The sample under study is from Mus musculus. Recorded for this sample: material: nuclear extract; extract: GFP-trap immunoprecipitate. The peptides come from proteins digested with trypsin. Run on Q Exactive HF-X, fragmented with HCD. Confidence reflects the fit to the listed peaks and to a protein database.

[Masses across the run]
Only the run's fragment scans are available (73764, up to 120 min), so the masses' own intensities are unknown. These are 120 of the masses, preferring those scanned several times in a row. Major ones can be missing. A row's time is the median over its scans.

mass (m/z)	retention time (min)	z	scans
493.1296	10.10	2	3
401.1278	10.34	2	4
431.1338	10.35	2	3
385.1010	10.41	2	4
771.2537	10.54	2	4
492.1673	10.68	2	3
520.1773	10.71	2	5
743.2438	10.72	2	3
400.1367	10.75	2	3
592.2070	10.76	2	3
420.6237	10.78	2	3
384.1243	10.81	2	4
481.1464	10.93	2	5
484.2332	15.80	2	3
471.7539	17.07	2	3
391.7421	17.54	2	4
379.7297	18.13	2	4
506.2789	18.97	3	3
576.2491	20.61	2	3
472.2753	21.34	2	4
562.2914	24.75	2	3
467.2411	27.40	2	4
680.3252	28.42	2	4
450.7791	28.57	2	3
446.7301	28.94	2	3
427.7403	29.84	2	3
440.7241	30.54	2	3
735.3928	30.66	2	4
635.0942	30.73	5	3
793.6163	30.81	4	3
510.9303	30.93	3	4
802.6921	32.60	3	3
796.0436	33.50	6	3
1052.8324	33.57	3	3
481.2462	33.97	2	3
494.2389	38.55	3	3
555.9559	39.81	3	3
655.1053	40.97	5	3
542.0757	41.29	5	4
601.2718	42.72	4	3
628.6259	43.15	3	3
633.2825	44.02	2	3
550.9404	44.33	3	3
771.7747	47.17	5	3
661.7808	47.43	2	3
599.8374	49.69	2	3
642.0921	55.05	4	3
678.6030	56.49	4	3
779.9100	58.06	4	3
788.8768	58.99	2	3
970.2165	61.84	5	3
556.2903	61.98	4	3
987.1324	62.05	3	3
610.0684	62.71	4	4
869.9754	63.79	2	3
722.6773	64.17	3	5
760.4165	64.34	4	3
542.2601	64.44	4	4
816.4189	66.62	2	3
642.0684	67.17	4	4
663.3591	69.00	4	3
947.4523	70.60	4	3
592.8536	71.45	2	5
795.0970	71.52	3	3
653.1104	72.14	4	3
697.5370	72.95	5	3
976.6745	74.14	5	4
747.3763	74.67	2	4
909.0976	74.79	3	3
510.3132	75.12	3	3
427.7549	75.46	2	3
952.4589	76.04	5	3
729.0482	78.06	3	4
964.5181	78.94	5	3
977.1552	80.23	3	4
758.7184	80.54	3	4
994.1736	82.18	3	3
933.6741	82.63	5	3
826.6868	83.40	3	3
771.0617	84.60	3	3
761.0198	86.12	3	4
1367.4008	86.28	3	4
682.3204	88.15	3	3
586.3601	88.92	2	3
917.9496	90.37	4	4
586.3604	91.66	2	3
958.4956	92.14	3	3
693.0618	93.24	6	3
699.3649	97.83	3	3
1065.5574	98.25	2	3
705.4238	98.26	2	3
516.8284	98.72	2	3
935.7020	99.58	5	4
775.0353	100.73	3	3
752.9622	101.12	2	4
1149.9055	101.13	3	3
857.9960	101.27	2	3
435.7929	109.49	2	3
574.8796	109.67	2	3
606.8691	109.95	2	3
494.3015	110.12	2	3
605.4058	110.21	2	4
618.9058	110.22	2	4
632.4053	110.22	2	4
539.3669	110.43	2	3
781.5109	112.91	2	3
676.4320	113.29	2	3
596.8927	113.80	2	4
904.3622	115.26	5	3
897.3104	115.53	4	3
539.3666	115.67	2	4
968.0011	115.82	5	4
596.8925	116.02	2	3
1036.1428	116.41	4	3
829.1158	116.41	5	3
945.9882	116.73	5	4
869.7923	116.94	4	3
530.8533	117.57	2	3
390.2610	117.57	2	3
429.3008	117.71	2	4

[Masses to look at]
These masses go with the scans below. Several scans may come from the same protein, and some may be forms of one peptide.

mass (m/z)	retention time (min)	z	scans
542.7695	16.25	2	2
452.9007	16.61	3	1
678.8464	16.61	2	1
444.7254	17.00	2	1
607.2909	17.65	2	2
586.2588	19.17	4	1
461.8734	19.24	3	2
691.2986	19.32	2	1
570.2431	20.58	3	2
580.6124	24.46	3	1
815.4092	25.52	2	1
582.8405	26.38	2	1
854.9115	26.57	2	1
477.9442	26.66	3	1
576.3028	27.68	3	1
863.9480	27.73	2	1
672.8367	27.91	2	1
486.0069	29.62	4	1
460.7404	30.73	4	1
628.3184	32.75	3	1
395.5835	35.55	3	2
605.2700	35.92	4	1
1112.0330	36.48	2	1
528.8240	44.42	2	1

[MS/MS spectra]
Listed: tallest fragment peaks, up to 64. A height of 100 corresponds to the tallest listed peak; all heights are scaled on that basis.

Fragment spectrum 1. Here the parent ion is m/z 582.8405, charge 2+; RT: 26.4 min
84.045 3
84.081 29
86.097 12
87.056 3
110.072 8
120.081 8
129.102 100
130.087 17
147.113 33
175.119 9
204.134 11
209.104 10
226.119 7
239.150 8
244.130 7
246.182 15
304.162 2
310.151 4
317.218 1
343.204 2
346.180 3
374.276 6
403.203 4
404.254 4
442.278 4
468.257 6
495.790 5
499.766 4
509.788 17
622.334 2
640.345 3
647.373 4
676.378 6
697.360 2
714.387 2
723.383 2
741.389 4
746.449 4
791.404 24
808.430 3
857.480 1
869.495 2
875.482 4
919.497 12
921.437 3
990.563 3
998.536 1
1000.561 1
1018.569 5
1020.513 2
Leading candidate: RSVVSFDKVK (high, 99%)
Source protein: Scaffold attachment factor B1 (Safb, D3YXK2)
Annotated peaks: 84.081 is imm(K-NH3), 120.081 is imm(F), 129.102 is y1-H2O, 130.087 is y1-NH3, 147.113 is y1, 246.182 is y2, 374.276 is y3, 442.278 is b4, 495.790 is y9-H2O^2, 509.788 is b9^2, 676.378 is b6, 791.404 is b7, 919.497 is b8, 990.563 is y9-H2O, 1000.561 is b9-H2O, 1018.569 is b9
Another precursor seems to contribute: VRPDATTKEVKDSLGK, 3+, precursor 581.99. Ions: 204.134 is y2, 317.218 is y3, 404.254 is y4, 468.257 is b4, 640.345 is b6, 647.373 is y6, 741.389 is b7, 875.482 is y8

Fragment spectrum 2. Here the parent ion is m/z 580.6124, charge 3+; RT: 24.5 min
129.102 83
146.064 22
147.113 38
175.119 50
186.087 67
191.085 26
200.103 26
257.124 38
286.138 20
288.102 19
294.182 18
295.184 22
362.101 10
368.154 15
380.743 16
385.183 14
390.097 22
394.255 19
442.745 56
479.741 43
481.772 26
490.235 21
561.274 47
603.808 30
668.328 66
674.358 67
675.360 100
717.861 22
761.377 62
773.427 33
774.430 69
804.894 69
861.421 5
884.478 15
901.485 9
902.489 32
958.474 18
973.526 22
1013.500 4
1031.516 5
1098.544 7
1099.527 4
Leading candidate: MSSVEEDSDTKRLSR (high, 99%)
Source protein: Scaffold attachment factor B1 (Safb, D3YXK2)
Annotated peaks: 175.119 is y1, 191.085 is a2, 288.102 is b3-H2O, 380.743 is y6^2, 481.772 is y8^2, 603.808 is y10^2, 668.328 is y11^2, 717.861 is y12^2, 761.377 is y13^2, 804.894 is y14^2
Another precursor seems to contribute: ANAQVLANNSR, 2+, precursor 579.30. Ions: 186.087 is b2, 257.124 is b3, 385.183 is b4, 490.235 is y4, 561.274 is y5, 674.358 is y6, 773.427 is y7, 901.485 is y8

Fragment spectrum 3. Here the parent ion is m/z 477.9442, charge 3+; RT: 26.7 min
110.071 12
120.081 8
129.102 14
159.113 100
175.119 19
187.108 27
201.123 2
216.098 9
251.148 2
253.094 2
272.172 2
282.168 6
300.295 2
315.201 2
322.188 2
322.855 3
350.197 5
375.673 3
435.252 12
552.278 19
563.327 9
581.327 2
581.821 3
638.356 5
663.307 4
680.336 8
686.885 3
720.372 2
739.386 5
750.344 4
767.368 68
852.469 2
Leading candidate: RLSEGRGLPPPPR (high, 99%)
Source protein: Scaffold attachment factor B1 (Safb, D3YXK2)
Annotated peaks: 175.119 is y1, 272.172 is y2, 282.168 is y5^2, 350.197 is b6^2, 435.252 is b8^2, 563.327 is y5, 581.821 is y11^2, 638.356 is y12^2, 739.386 is b7-NH3, 852.469 is b8-NH3

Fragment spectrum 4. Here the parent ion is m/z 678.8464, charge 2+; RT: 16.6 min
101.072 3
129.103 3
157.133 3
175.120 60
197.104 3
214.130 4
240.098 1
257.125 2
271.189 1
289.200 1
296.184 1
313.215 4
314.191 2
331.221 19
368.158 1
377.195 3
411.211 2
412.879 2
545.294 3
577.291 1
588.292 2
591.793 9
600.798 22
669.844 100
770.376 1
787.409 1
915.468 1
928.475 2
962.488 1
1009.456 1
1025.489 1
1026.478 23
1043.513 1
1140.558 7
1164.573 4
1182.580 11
Leading candidate: GRYPNHSVDRR (high, 99%)
Source protein: Scaffold attachment factor B1 (Safb, D3YXK2)
Annotated peaks: 175.120 is y1, 197.104 is b2-NH3, 214.130 is b2, 314.191 is y2-NH3, 331.221 is y2, 377.195 is b3, 588.292 is b5, 591.793 is b10^2, 669.844 is precursor-H2O^2, 962.488 is y8-H2O, 1009.456 is b9-NH3, 1026.478 is b9, 1164.573 is b10-H2O, 1182.580 is b10

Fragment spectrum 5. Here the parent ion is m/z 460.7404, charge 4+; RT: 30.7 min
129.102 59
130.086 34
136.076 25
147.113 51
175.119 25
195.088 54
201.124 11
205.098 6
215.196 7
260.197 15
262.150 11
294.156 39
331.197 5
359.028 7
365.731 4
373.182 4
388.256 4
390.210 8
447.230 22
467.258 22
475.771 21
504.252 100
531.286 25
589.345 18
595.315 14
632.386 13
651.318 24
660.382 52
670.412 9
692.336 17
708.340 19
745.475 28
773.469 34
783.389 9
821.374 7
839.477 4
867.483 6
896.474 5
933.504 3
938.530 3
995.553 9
Leading candidate: GHVIPR(me2)GGMQAGFGGQSR (medium, 80%)
Source protein: Scaffold attachment factor B1 (Safb, D3YXK2), if the peptide is right
Annotated peaks: 175.119 is y1, 195.088 is b2, 205.098 is internal GF, 262.150 is y2, 294.156 is b3, 373.182 is y3-NH3, 390.210 is y3, 447.230 is y4, 467.258 is b9^2, 504.252 is y5, 531.286 is b10^2, 595.315 is b12^2, 651.318 is y6, 670.412 is b6-H2O, 708.340 is y7, 933.504 is b9

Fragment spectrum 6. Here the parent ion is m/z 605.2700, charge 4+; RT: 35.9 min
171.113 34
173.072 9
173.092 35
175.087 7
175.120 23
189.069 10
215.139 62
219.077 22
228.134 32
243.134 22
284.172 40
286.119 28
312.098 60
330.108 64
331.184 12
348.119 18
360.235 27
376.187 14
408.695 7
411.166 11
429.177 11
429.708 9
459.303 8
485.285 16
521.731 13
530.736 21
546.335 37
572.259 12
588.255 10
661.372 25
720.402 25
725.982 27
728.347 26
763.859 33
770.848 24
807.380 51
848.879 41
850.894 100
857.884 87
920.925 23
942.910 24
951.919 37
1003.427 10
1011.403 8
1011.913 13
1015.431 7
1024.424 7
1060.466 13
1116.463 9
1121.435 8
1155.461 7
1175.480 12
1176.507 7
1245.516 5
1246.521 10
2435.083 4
Leading candidate: LEDDRAWQGTADGGMMERDHK (fairly high, 90%)
Source protein: Scaffold attachment factor B1 (Safb, D3YXK2)
Annotated peaks: 215.139 is a2, 243.134 is b2, 284.172 is y2, 521.731 is y9-H2O^2, 530.736 is y9^2, 588.255 is y10^2, 725.982 is y19^3, 1060.466 is y9, 1246.521 is y11

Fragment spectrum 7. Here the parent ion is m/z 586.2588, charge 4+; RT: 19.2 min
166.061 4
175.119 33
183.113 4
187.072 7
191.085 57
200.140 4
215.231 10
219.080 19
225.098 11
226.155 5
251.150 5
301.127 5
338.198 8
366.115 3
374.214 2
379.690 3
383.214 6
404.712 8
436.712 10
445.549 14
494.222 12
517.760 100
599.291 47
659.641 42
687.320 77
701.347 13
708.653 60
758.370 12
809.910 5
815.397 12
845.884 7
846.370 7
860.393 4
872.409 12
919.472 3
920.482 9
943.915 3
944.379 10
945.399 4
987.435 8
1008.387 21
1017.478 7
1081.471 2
Leading candidate: SMM(ox)GDREGQHYPERHGGPER (fairly high, 90%)
Source protein: Scaffold attachment factor B1 (Safb, D3YXK2)
Annotated peaks: 175.119 is y1, 187.072 is internal EG, 191.085 is a2, 219.080 is b2, 301.127 is internal HY, 366.115 is b3, 404.712 is y7^2, 445.549 is y11^3, 517.760 is y9^2, 599.291 is y10^2, 659.641 is y17^3, 708.653 is y18^3, 1008.387 is b9, 1017.478 is y9-NH3

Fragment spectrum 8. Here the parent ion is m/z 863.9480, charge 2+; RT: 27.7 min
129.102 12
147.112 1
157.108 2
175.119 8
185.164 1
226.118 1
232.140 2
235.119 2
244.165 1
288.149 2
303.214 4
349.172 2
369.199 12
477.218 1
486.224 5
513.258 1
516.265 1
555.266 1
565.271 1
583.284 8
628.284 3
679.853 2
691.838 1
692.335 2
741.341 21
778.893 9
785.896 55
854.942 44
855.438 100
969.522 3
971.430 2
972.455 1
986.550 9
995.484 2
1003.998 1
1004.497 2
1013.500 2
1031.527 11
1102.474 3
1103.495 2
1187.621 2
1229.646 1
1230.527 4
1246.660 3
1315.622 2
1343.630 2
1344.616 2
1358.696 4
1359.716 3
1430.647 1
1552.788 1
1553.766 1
Leading candidate: GLPPPPRRDWGEHGR (high, 99%)
Source protein: Scaffold attachment factor B1 (Safb, D3YXK2)
Annotated peaks: 157.108 is y1-H2O, 175.119 is y1, 232.140 is y2, 369.199 is y3, 555.266 is y5, 679.853 is b12^2, 741.341 is y6, 778.893 is y13^2, 854.942 is precursor-H2O^2, 855.438 is precursor-NH3^2, 969.522 is b9-NH3, 986.550 is b9, 1229.646 is b11, 1358.696 is b12, 1552.788 is b14

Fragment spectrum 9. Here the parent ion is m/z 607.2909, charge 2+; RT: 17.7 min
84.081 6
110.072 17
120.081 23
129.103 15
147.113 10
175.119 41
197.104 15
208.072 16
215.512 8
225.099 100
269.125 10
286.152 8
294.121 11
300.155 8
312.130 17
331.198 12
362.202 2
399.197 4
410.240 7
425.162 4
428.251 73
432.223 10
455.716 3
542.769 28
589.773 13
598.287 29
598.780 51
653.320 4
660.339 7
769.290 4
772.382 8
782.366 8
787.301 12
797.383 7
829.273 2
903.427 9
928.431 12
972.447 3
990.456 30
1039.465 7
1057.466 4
Leading candidate: ERMHVEQER (high, 99%)
Source protein: Scaffold attachment factor B1 (Safb, D3YXK2)
Annotated peaks: 110.072 is imm(H), 175.119 is y1, 269.125 is b2-NH3, 286.152 is b2, 399.197 is y6^2, 432.223 is y3, 455.716 is b7^2, 542.769 is y8^2, 598.287 is precursor-H2O^2, 598.780 is precursor-NH3^2, 653.320 is b5, 660.339 is y5, 782.366 is b6, 797.383 is y6, 928.431 is y7, 1039.465 is b8

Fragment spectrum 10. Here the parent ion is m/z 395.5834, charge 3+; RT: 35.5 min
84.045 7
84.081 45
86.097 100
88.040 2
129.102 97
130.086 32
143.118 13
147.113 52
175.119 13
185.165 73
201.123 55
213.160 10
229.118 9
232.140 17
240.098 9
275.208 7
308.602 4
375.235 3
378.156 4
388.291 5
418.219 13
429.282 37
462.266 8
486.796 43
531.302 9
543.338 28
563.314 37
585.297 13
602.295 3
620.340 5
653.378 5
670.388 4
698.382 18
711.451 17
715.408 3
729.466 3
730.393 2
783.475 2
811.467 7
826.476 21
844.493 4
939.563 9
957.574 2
Leading candidate: VIDLRAELKK (high, 99%)
Source protein: Scaffold attachment factor B1 (Safb, D3YXK2) (or a close relative)
Annotated peaks: 84.045 is imm(E-H2O), 84.081 is imm(K-NH3), 86.097 is imm(L/I), 88.040 is imm(D), 129.102 is y1-H2O, 130.086 is y1-NH3, 147.113 is y1, 185.165 is a2, 201.123 is internal ID-CO, 213.160 is b2, 229.118 is internal ID, 275.208 is y2, 388.291 is y3, 429.282 is y7^2, 486.796 is y8^2, 543.338 is y9^2

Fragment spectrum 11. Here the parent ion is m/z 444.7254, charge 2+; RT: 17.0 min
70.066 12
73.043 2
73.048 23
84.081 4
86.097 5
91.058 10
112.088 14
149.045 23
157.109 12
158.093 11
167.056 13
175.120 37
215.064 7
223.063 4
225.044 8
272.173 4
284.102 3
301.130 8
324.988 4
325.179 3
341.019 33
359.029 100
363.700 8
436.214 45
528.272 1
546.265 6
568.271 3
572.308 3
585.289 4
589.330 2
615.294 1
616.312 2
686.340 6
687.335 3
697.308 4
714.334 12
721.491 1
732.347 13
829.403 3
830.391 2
Leading candidate: RWQGGER (high, 99%)
Source protein: Scaffold attachment factor B1 (Safb, D3YXK2)
Annotated peaks: 112.088 is imm(R-NH3), 157.109 is y1-H2O, 158.093 is y1-NH3, 175.120 is y1, 325.179 is b2-H2O, 436.214 is precursor-NH3^2, 528.272 is b4, 546.265 is y5, 568.271 is b5-NH3, 585.289 is b5, 686.340 is a6, 697.308 is b6-NH3, 714.334 is b6, 732.347 is y6

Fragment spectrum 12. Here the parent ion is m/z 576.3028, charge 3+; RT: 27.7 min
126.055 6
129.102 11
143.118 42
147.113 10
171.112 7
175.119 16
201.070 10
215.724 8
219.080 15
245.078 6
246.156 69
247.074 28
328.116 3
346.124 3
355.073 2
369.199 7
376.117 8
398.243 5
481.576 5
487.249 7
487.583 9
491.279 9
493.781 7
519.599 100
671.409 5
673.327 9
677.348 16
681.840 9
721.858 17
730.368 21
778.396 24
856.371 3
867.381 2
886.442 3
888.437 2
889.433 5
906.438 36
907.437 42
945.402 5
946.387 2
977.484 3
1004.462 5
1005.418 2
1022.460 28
Leading candidate: GLPPPPRRDWGEHGR (high, 99%)
Source protein: Scaffold attachment factor B1 (Safb, D3YXK2)
Annotated peaks: 143.118 is a2, 171.112 is b2, 175.119 is y1, 369.199 is y3, 487.249 is y12^3, 487.583 is y12^3 M+1, 493.781 is b9^2, 519.599 is y13^3, 673.327 is y11-NH3^2, 681.840 is y11^2, 721.858 is y12-NH3^2, 730.368 is y12^2, 856.371 is y7
Another precursor seems to contribute: MDETDASSAVK, 2+, precursor 577.26. Ions: 147.113 is y1, 247.074 is b2, 376.117 is b3, 491.279 is y5, 677.348 is y7, 778.396 is y8, 907.437 is y9, 1022.460 is y10

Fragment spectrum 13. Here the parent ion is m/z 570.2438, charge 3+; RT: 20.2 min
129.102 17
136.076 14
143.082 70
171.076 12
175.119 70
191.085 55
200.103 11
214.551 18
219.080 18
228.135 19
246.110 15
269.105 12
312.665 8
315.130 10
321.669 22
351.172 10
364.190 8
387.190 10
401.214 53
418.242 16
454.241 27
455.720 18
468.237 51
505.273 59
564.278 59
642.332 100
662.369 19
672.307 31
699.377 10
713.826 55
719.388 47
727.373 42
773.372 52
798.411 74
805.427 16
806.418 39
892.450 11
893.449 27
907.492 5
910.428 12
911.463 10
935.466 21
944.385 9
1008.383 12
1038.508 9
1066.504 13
Relative to scan 7, this peptide measures about 633.30 Da lighter. The peaks in common include that scan's b2, b9 and y1.
Leading candidate: SMM(ox)GDREGQHYPER (fairly high, 90%)
Source protein: Scaffold attachment factor B1 (Safb, D3YXK2)
Annotated peaks: 136.076 is imm(Y), 175.119 is y1, 191.085 is a2, 219.080 is b2, 315.130 is internal EGQ, 351.172 is y5^2, 401.214 is y3, 564.278 is y4, 672.307 is y11^2, 944.385 is b9-CH4SO, 1008.383 is b9
Another precursor seems to contribute: RALEQEAHMHSTAAR, 3+, precursor 569.95. Ions: 418.242 is y4, 505.273 is y5, 642.332 is y6, 727.373 is b6, 773.372 is y7, 798.411 is b7, 910.428 is y8, 935.466 is b8, 1066.504 is b9

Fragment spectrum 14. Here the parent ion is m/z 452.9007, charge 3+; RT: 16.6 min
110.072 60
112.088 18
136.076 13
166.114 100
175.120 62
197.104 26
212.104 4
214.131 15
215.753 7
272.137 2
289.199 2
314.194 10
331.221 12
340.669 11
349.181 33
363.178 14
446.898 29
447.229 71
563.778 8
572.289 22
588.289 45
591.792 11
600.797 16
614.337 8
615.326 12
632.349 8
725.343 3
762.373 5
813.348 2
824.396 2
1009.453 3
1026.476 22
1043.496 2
Same neutral mass as scan 4, at another charge and at about the same time. Recurring here: scan 4's b2, b5, b9, b10^2, y1 and y2.
Leading candidate: GRYPNHSVDRR (high, 99%)
Source protein: Scaffold attachment factor B1 (Safb, D3YXK2)
Annotated peaks: 110.072 is imm(H), 112.088 is imm(R-NH3), 136.076 is imm(Y), 166.114 is y2^2, 175.120 is y1, 197.104 is b2-NH3, 212.104 is internal PN, 214.131 is b2, 272.137 is internal DR, 314.194 is y2-NH3, 331.221 is y2, 363.178 is b6^2, 446.898 is precursor-H2O^3, 447.229 is precursor-NH3^3, 563.778 is y9-NH3^2, 572.289 is y9^2, 588.289 is b5, 591.792 is b10^2, 614.337 is y5-H2O, 615.326 is y5-NH3, 632.349 is y5, 725.343 is b6, 1009.453 is b9-NH3, 1026.476 is b9

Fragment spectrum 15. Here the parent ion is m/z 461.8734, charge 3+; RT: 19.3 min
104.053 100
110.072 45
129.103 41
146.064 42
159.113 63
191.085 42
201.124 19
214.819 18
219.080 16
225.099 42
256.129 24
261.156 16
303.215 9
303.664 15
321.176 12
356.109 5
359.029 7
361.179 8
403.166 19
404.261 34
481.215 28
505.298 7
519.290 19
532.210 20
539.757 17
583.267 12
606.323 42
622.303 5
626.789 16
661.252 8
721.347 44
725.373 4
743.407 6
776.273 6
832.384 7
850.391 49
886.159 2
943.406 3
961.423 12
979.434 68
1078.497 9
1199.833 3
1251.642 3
Against scan 2, this peptide measures about 356.22 Da lighter. Shifted by that mass, divided by the ion's charge: that scan's y8^2 to 303.664 (y5^2 here), y12^2 to 539.757 (y9^2 here), y13^2 to 583.267 (y10^2 here), y14^2 to 626.789 (y11^2 here).
Leading candidate: MSSVEEDSDTKR (high, 99%)
Source protein: Scaffold attachment factor B1 (Safb, D3YXK2)
Annotated peaks: 104.053 is imm(M), 191.085 is a2, 219.080 is b2, 303.215 is y2, 303.664 is y5^2, 361.179 is y6^2, 404.261 is y3, 481.215 is y8-H2O^2, 519.290 is y4, 539.757 is y9^2, 583.267 is y10^2, 606.323 is y5, 626.789 is y11^2, 721.347 is y6, 832.384 is y7-H2O, 850.391 is y7, 961.423 is y8-H2O, 979.434 is y8, 1078.497 is y9

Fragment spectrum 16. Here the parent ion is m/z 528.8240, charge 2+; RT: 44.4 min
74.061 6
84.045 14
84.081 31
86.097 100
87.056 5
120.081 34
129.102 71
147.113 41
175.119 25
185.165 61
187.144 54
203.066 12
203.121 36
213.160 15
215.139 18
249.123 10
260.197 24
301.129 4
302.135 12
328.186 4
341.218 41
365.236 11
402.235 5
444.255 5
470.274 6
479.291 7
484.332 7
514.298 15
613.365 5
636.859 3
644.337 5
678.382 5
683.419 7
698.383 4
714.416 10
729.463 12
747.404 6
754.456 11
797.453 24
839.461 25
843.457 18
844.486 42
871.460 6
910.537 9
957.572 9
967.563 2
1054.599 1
Compared with scan 10, the neutral mass is about 128.09 Da lighter. Recurring here: scan 10's b2 and y1. Shifted by that mass, divided by the ion's charge: that scan's y3 to 260.197 (y2 here), y7^2 to 365.236 (y6^2 here), y9^2 to 479.291 (y8^2 here).
Leading candidate: VIDLRAELK (high, 99%)
Source protein: Scaffold attachment factor B1 (Safb, D3YXK2) (or a close relative)
Annotated peaks: 84.045 is imm(E-H2O), 84.081 is imm(K-NH3), 86.097 is imm(L/I), 129.102 is y1-H2O, 147.113 is y1, 185.165 is a2, 213.160 is b2, 260.197 is y2, 328.186 is b3, 365.236 is y6^2, 470.274 is internal LRAE, 479.291 is y8^2, 729.463 is y6, 797.453 is b7, 844.486 is y7, 910.537 is b8, 957.572 is y8
Another precursor seems to contribute: MVTLSSKPEEPLVR, 3+, precursor 529.29. Ions: 175.119 is y1, 613.365 is y5, 747.404 is b7, 839.461 is y7, 967.563 is y8

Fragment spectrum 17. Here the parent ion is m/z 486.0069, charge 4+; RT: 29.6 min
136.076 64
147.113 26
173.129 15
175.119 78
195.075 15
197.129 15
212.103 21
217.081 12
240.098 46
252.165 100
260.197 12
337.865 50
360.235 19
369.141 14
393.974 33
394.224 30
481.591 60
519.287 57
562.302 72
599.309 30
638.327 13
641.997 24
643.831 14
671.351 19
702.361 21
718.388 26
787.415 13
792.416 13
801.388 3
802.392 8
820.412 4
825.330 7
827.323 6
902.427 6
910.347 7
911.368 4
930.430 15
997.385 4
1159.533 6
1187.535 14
Leading candidate: (pyro)-QQELRYEQERRPAVR (high, 99%)
Source protein: Scaffold attachment factor B1 (Safb, D3YXK2)
Annotated peaks: 136.076 is imm(Y), 175.119 is y1, 212.103 is a2, 240.098 is b2, 252.165 is y6^3, 337.865 is y8^3, 369.141 is b3, 393.974 is y12^4, 394.224 is y12^4 M+1, 562.302 is y9-NH3^2, 638.327 is b5, 643.831 is y10-NH3^2, 801.388 is b6, 930.430 is b7, 1159.533 is a9, 1187.535 is b9

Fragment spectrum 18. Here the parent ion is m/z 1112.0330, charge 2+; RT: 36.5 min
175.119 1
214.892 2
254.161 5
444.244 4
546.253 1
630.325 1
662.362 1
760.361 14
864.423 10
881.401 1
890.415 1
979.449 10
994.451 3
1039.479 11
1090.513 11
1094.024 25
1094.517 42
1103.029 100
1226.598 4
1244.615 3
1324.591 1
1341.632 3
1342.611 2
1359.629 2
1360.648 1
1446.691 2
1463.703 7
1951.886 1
Leading candidate: RPYEVDGRRDDAYWPEAK (fairly high, 90%)
Source protein: Scaffold attachment factor B1 (Safb, D3YXK2)
Annotated peaks: 254.161 is b2, 444.244 is y4, 630.325 is y5, 760.361 is b6, 864.423 is y7, 881.401 is b14-H2O^2, 890.415 is b14^2, 979.449 is y8, 994.451 is b16-H2O^2, 1103.029 is precursor-H2O^2, 1226.598 is b10-H2O, 1244.615 is b10, 1341.632 is b11-H2O, 1342.611 is b11-NH3, 1359.629 is b11, 1463.703 is y12, 1951.886 is y16-H2O

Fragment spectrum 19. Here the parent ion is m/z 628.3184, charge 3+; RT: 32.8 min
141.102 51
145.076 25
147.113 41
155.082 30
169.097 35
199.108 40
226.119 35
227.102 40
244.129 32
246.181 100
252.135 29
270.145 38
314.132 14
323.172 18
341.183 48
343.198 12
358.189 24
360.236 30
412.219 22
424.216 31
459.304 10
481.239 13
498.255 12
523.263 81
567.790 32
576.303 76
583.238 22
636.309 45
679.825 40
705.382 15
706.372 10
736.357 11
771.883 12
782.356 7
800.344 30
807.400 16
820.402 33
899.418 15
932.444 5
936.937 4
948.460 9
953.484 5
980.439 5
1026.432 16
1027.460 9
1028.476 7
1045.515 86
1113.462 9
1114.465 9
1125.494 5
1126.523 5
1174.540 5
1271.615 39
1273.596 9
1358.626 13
Leading candidate: APTAALSPEPQDSKEDVK (high, 99%)
Source protein: Scaffold attachment factor B1 (Safb, D3YXK2) (or a close relative)
Annotated peaks: 141.102 is a2, 147.113 is y1, 169.097 is b2, 199.108 is internal PT, 226.119 is internal PQ, 227.102 is internal PE, 244.129 is internal TAA, 246.181 is y2, 252.135 is b3-H2O, 270.145 is b3, 314.132 is internal SPE, 323.172 is b4-H2O, 341.183 is b4, 343.198 is y3-H2O, 412.219 is b5, 523.263 is y9^2, 636.309 is y11^2, 679.825 is y12^2, 705.382 is y6, 736.357 is y13^2, 771.883 is y14^2, 807.400 is y15^2, 820.402 is y7, 948.460 is y8, 1028.476 is y9-NH3, 1045.515 is y9, 1174.540 is y10, 1271.615 is y11, 1358.626 is y12

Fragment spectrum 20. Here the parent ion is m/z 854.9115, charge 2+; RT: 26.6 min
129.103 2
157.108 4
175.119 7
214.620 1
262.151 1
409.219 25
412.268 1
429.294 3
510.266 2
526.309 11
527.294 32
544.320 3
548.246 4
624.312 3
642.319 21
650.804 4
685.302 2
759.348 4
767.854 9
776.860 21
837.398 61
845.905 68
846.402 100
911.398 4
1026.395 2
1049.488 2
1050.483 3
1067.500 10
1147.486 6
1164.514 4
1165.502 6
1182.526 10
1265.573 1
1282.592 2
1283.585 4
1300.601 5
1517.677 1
Leading candidate: RAALDDRYHSDFSR (high, 99%)
Source protein: Scaffold attachment factor B1 (Safb, D3YXK2)
Annotated peaks: 157.108 is y1-H2O, 175.119 is y1, 262.151 is y2, 409.219 is y3, 412.268 is b4, 510.266 is b5-NH3, 527.294 is b5, 624.312 is b6-H2O, 642.319 is b6, 650.804 is b11^2, 759.348 is b13-NH3^2, 767.854 is b13^2, 776.860 is y13^2, 845.905 is precursor-H2O^2, 846.402 is precursor-NH3^2, 911.398 is y7, 1049.488 is y8-H2O, 1050.483 is y8-NH3, 1067.500 is y8, 1164.514 is y9-H2O, 1165.502 is y9-NH3, 1182.526 is y9, 1282.592 is b11-H2O, 1283.585 is b11-NH3, 1300.601 is b11, 1517.677 is b13-NH3

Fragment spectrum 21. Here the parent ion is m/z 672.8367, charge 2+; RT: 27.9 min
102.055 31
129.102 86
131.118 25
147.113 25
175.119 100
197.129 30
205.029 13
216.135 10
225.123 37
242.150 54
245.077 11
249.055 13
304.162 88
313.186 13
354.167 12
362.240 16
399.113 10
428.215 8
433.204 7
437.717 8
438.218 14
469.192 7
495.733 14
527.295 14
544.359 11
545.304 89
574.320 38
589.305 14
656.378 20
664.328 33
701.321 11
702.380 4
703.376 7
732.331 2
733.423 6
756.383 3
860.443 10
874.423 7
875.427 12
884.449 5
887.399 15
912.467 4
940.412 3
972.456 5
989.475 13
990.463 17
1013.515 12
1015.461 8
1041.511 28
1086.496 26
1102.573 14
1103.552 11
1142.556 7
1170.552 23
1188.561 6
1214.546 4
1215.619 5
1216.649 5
Leading candidate: LQAQWEREER (high, 99%)
Source protein: Scaffold attachment factor B1 (Safb, D3YXK2)
Annotated peaks: 102.055 is imm(E), 175.119 is y1, 225.123 is b2-NH3, 242.150 is b2, 304.162 is y2, 313.186 is b3, 433.204 is y3, 589.305 is y4, 664.328 is precursor-NH3^2, 701.321 is y5-NH3, 887.399 is y6-NH3, 912.467 is b7, 1013.515 is a8, 1015.461 is y7-NH3, 1041.511 is b8, 1086.496 is y8-NH3, 1142.556 is a9, 1170.552 is b9, 1214.546 is y9-NH3

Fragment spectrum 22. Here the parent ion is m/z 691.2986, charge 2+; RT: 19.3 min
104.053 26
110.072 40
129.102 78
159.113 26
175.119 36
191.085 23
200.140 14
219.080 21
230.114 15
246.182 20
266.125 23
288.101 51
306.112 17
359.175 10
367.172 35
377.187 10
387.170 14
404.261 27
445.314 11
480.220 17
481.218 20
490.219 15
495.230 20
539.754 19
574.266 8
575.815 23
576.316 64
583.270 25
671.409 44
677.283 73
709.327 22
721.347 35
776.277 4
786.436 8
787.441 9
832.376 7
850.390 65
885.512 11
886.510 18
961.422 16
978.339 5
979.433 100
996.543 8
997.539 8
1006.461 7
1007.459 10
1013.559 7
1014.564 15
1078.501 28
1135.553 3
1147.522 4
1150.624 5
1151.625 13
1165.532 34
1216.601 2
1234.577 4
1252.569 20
Relative to scan 15, the neutral mass is about 2.02 Da lighter. Recurring here: scan 15's y3, y6, y7, y8, y9, y9^2 and y10^2.
Leading candidate: M(ox)S(-h2o)SVEEDSDTKR (fairly high, 85%); or M(ox)SS(-h2o)VEEDSDTKR (very low, 5%)
The fragments leave the site open.
Source protein: Scaffold attachment factor B1 (Safb, D3YXK2)
Annotated peaks, assuming the first: 104.053 is imm(M), 175.119 is y1, 404.261 is y3, 481.218 is y8-H2O^2, 490.219 is y8^2, 539.754 is y9^2, 574.266 is y10-H2O^2, 583.270 is y10^2, 721.347 is y6, 776.277 is b7, 832.376 is y7-H2O, 850.390 is y7, 961.422 is y8-H2O, 978.339 is b9, 979.433 is y8, 1078.501 is y9, 1147.522 is y10-H2O, 1165.532 is y10

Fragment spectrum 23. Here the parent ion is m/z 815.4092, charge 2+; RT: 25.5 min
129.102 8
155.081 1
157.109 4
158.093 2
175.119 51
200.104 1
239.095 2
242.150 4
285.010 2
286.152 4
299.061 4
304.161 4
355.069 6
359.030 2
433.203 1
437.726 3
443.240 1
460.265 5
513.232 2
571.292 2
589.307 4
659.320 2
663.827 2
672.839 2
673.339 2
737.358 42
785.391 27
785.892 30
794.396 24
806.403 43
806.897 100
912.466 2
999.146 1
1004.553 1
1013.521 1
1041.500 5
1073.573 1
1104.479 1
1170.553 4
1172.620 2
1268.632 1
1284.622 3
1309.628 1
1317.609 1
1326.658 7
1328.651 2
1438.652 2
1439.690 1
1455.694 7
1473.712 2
Compared with scan 21, the neutral mass is about 285.15 Da heavier. Recurring here: that scan's b2, b7, b8, b9, y1 and y2.
Leading candidate: LQAQWEREERER (high, 99%)
Source protein: Scaffold attachment factor B1 (Safb, D3YXK2)
Annotated peaks: 157.109 is y1-H2O, 158.093 is y1-NH3, 175.119 is y1, 200.104 is internal QA, 242.150 is b2, 286.152 is y2-H2O, 304.161 is y2, 437.726 is y6^2, 443.240 is y3-NH3, 460.265 is y3, 571.292 is y4-H2O, 589.307 is y4, 659.320 is y9^2, 663.827 is b10^2, 806.403 is precursor-H2O^2, 806.897 is precursor-NH3^2, 912.466 is b7, 1013.521 is a8, 1041.500 is b8, 1170.553 is b9, 1309.628 is b10-NH3, 1317.609 is y9, 1326.658 is b10, 1438.652 is b11-NH3, 1455.694 is b11

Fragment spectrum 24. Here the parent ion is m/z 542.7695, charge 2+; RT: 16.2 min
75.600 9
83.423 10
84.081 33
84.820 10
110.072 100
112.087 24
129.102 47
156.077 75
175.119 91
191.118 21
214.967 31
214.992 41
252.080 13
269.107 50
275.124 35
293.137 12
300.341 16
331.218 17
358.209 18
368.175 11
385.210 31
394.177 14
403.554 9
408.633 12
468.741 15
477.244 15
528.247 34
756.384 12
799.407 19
Leading candidate: MHVEQERR (fairly high, 95%)
Source protein: Scaffold attachment factor B1 (Safb, D3YXK2)
Annotated peaks: 110.072 is imm(H), 112.087 is imm(R-NH3), 175.119 is y1, 269.107 is b2, 331.218 is y2, 368.175 is b3, 468.741 is y7-NH3^2, 477.244 is y7^2, 799.407 is y6-NH3

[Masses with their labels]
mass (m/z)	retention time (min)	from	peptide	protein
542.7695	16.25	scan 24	MHVEQERR	Safb
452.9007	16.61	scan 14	GRYPNHSVDRR	Safb
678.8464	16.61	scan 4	GRYPNHSVDRR	Safb
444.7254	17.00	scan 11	RWQGGER	Safb
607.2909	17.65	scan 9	ERMHVEQER	Safb
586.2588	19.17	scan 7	SMM(ox)GDREGQHYPERHGGPER	Safb
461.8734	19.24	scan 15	MSSVEEDSDTKR	Safb
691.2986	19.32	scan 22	M(ox)S(-h2o)SVEEDSDTKR (site uncertain)	Safb
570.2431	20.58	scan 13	SMM(ox)GDREGQHYPER	Safb
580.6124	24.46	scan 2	MSSVEEDSDTKRLSR	Safb
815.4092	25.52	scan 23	LQAQWEREERER	Safb
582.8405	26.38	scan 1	RSVVSFDKVK	Safb
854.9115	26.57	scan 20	RAALDDRYHSDFSR	Safb
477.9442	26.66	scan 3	RLSEGRGLPPPPR	Safb
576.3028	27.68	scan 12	GLPPPPRRDWGEHGR	Safb
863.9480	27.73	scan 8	GLPPPPRRDWGEHGR	Safb
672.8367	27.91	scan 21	LQAQWEREER	Safb
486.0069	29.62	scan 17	(pyro)-QQELRYEQERRPAVR	Safb
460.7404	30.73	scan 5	GHVIPR(me2)GGMQAGFGGQSR (uncertain)	Safb, if the peptide is right
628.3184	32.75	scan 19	APTAALSPEPQDSKEDVK	Safb (or a close relative)
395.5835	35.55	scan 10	VIDLRAELKK	Safb (or a close relative)
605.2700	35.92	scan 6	LEDDRAWQGTADGGMMERDHK	Safb
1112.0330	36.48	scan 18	RPYEVDGRRDDAYWPEAK	Safb
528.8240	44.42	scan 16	VIDLRAELK	Safb (or a close relative)

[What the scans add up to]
- Scans 1, 2, 3, 4, 6, 7, 8, 9, 10, 11, 12, 13, 14, 15, 16, 17, 18, 19, 20, 21, 22, 23 and 24: 20 peptides of Scaffold attachment factor B1 (Safb, D3YXK2). These scans cover residues 36-45, 360-377, 404-418, 622-631, 654-665, 693-702, 718-764, 777-787, 792-811, 827-847 and 849-876 of its 937 residues. 3 of the peptides could also come from a close relative. Scan 5 may belong here too.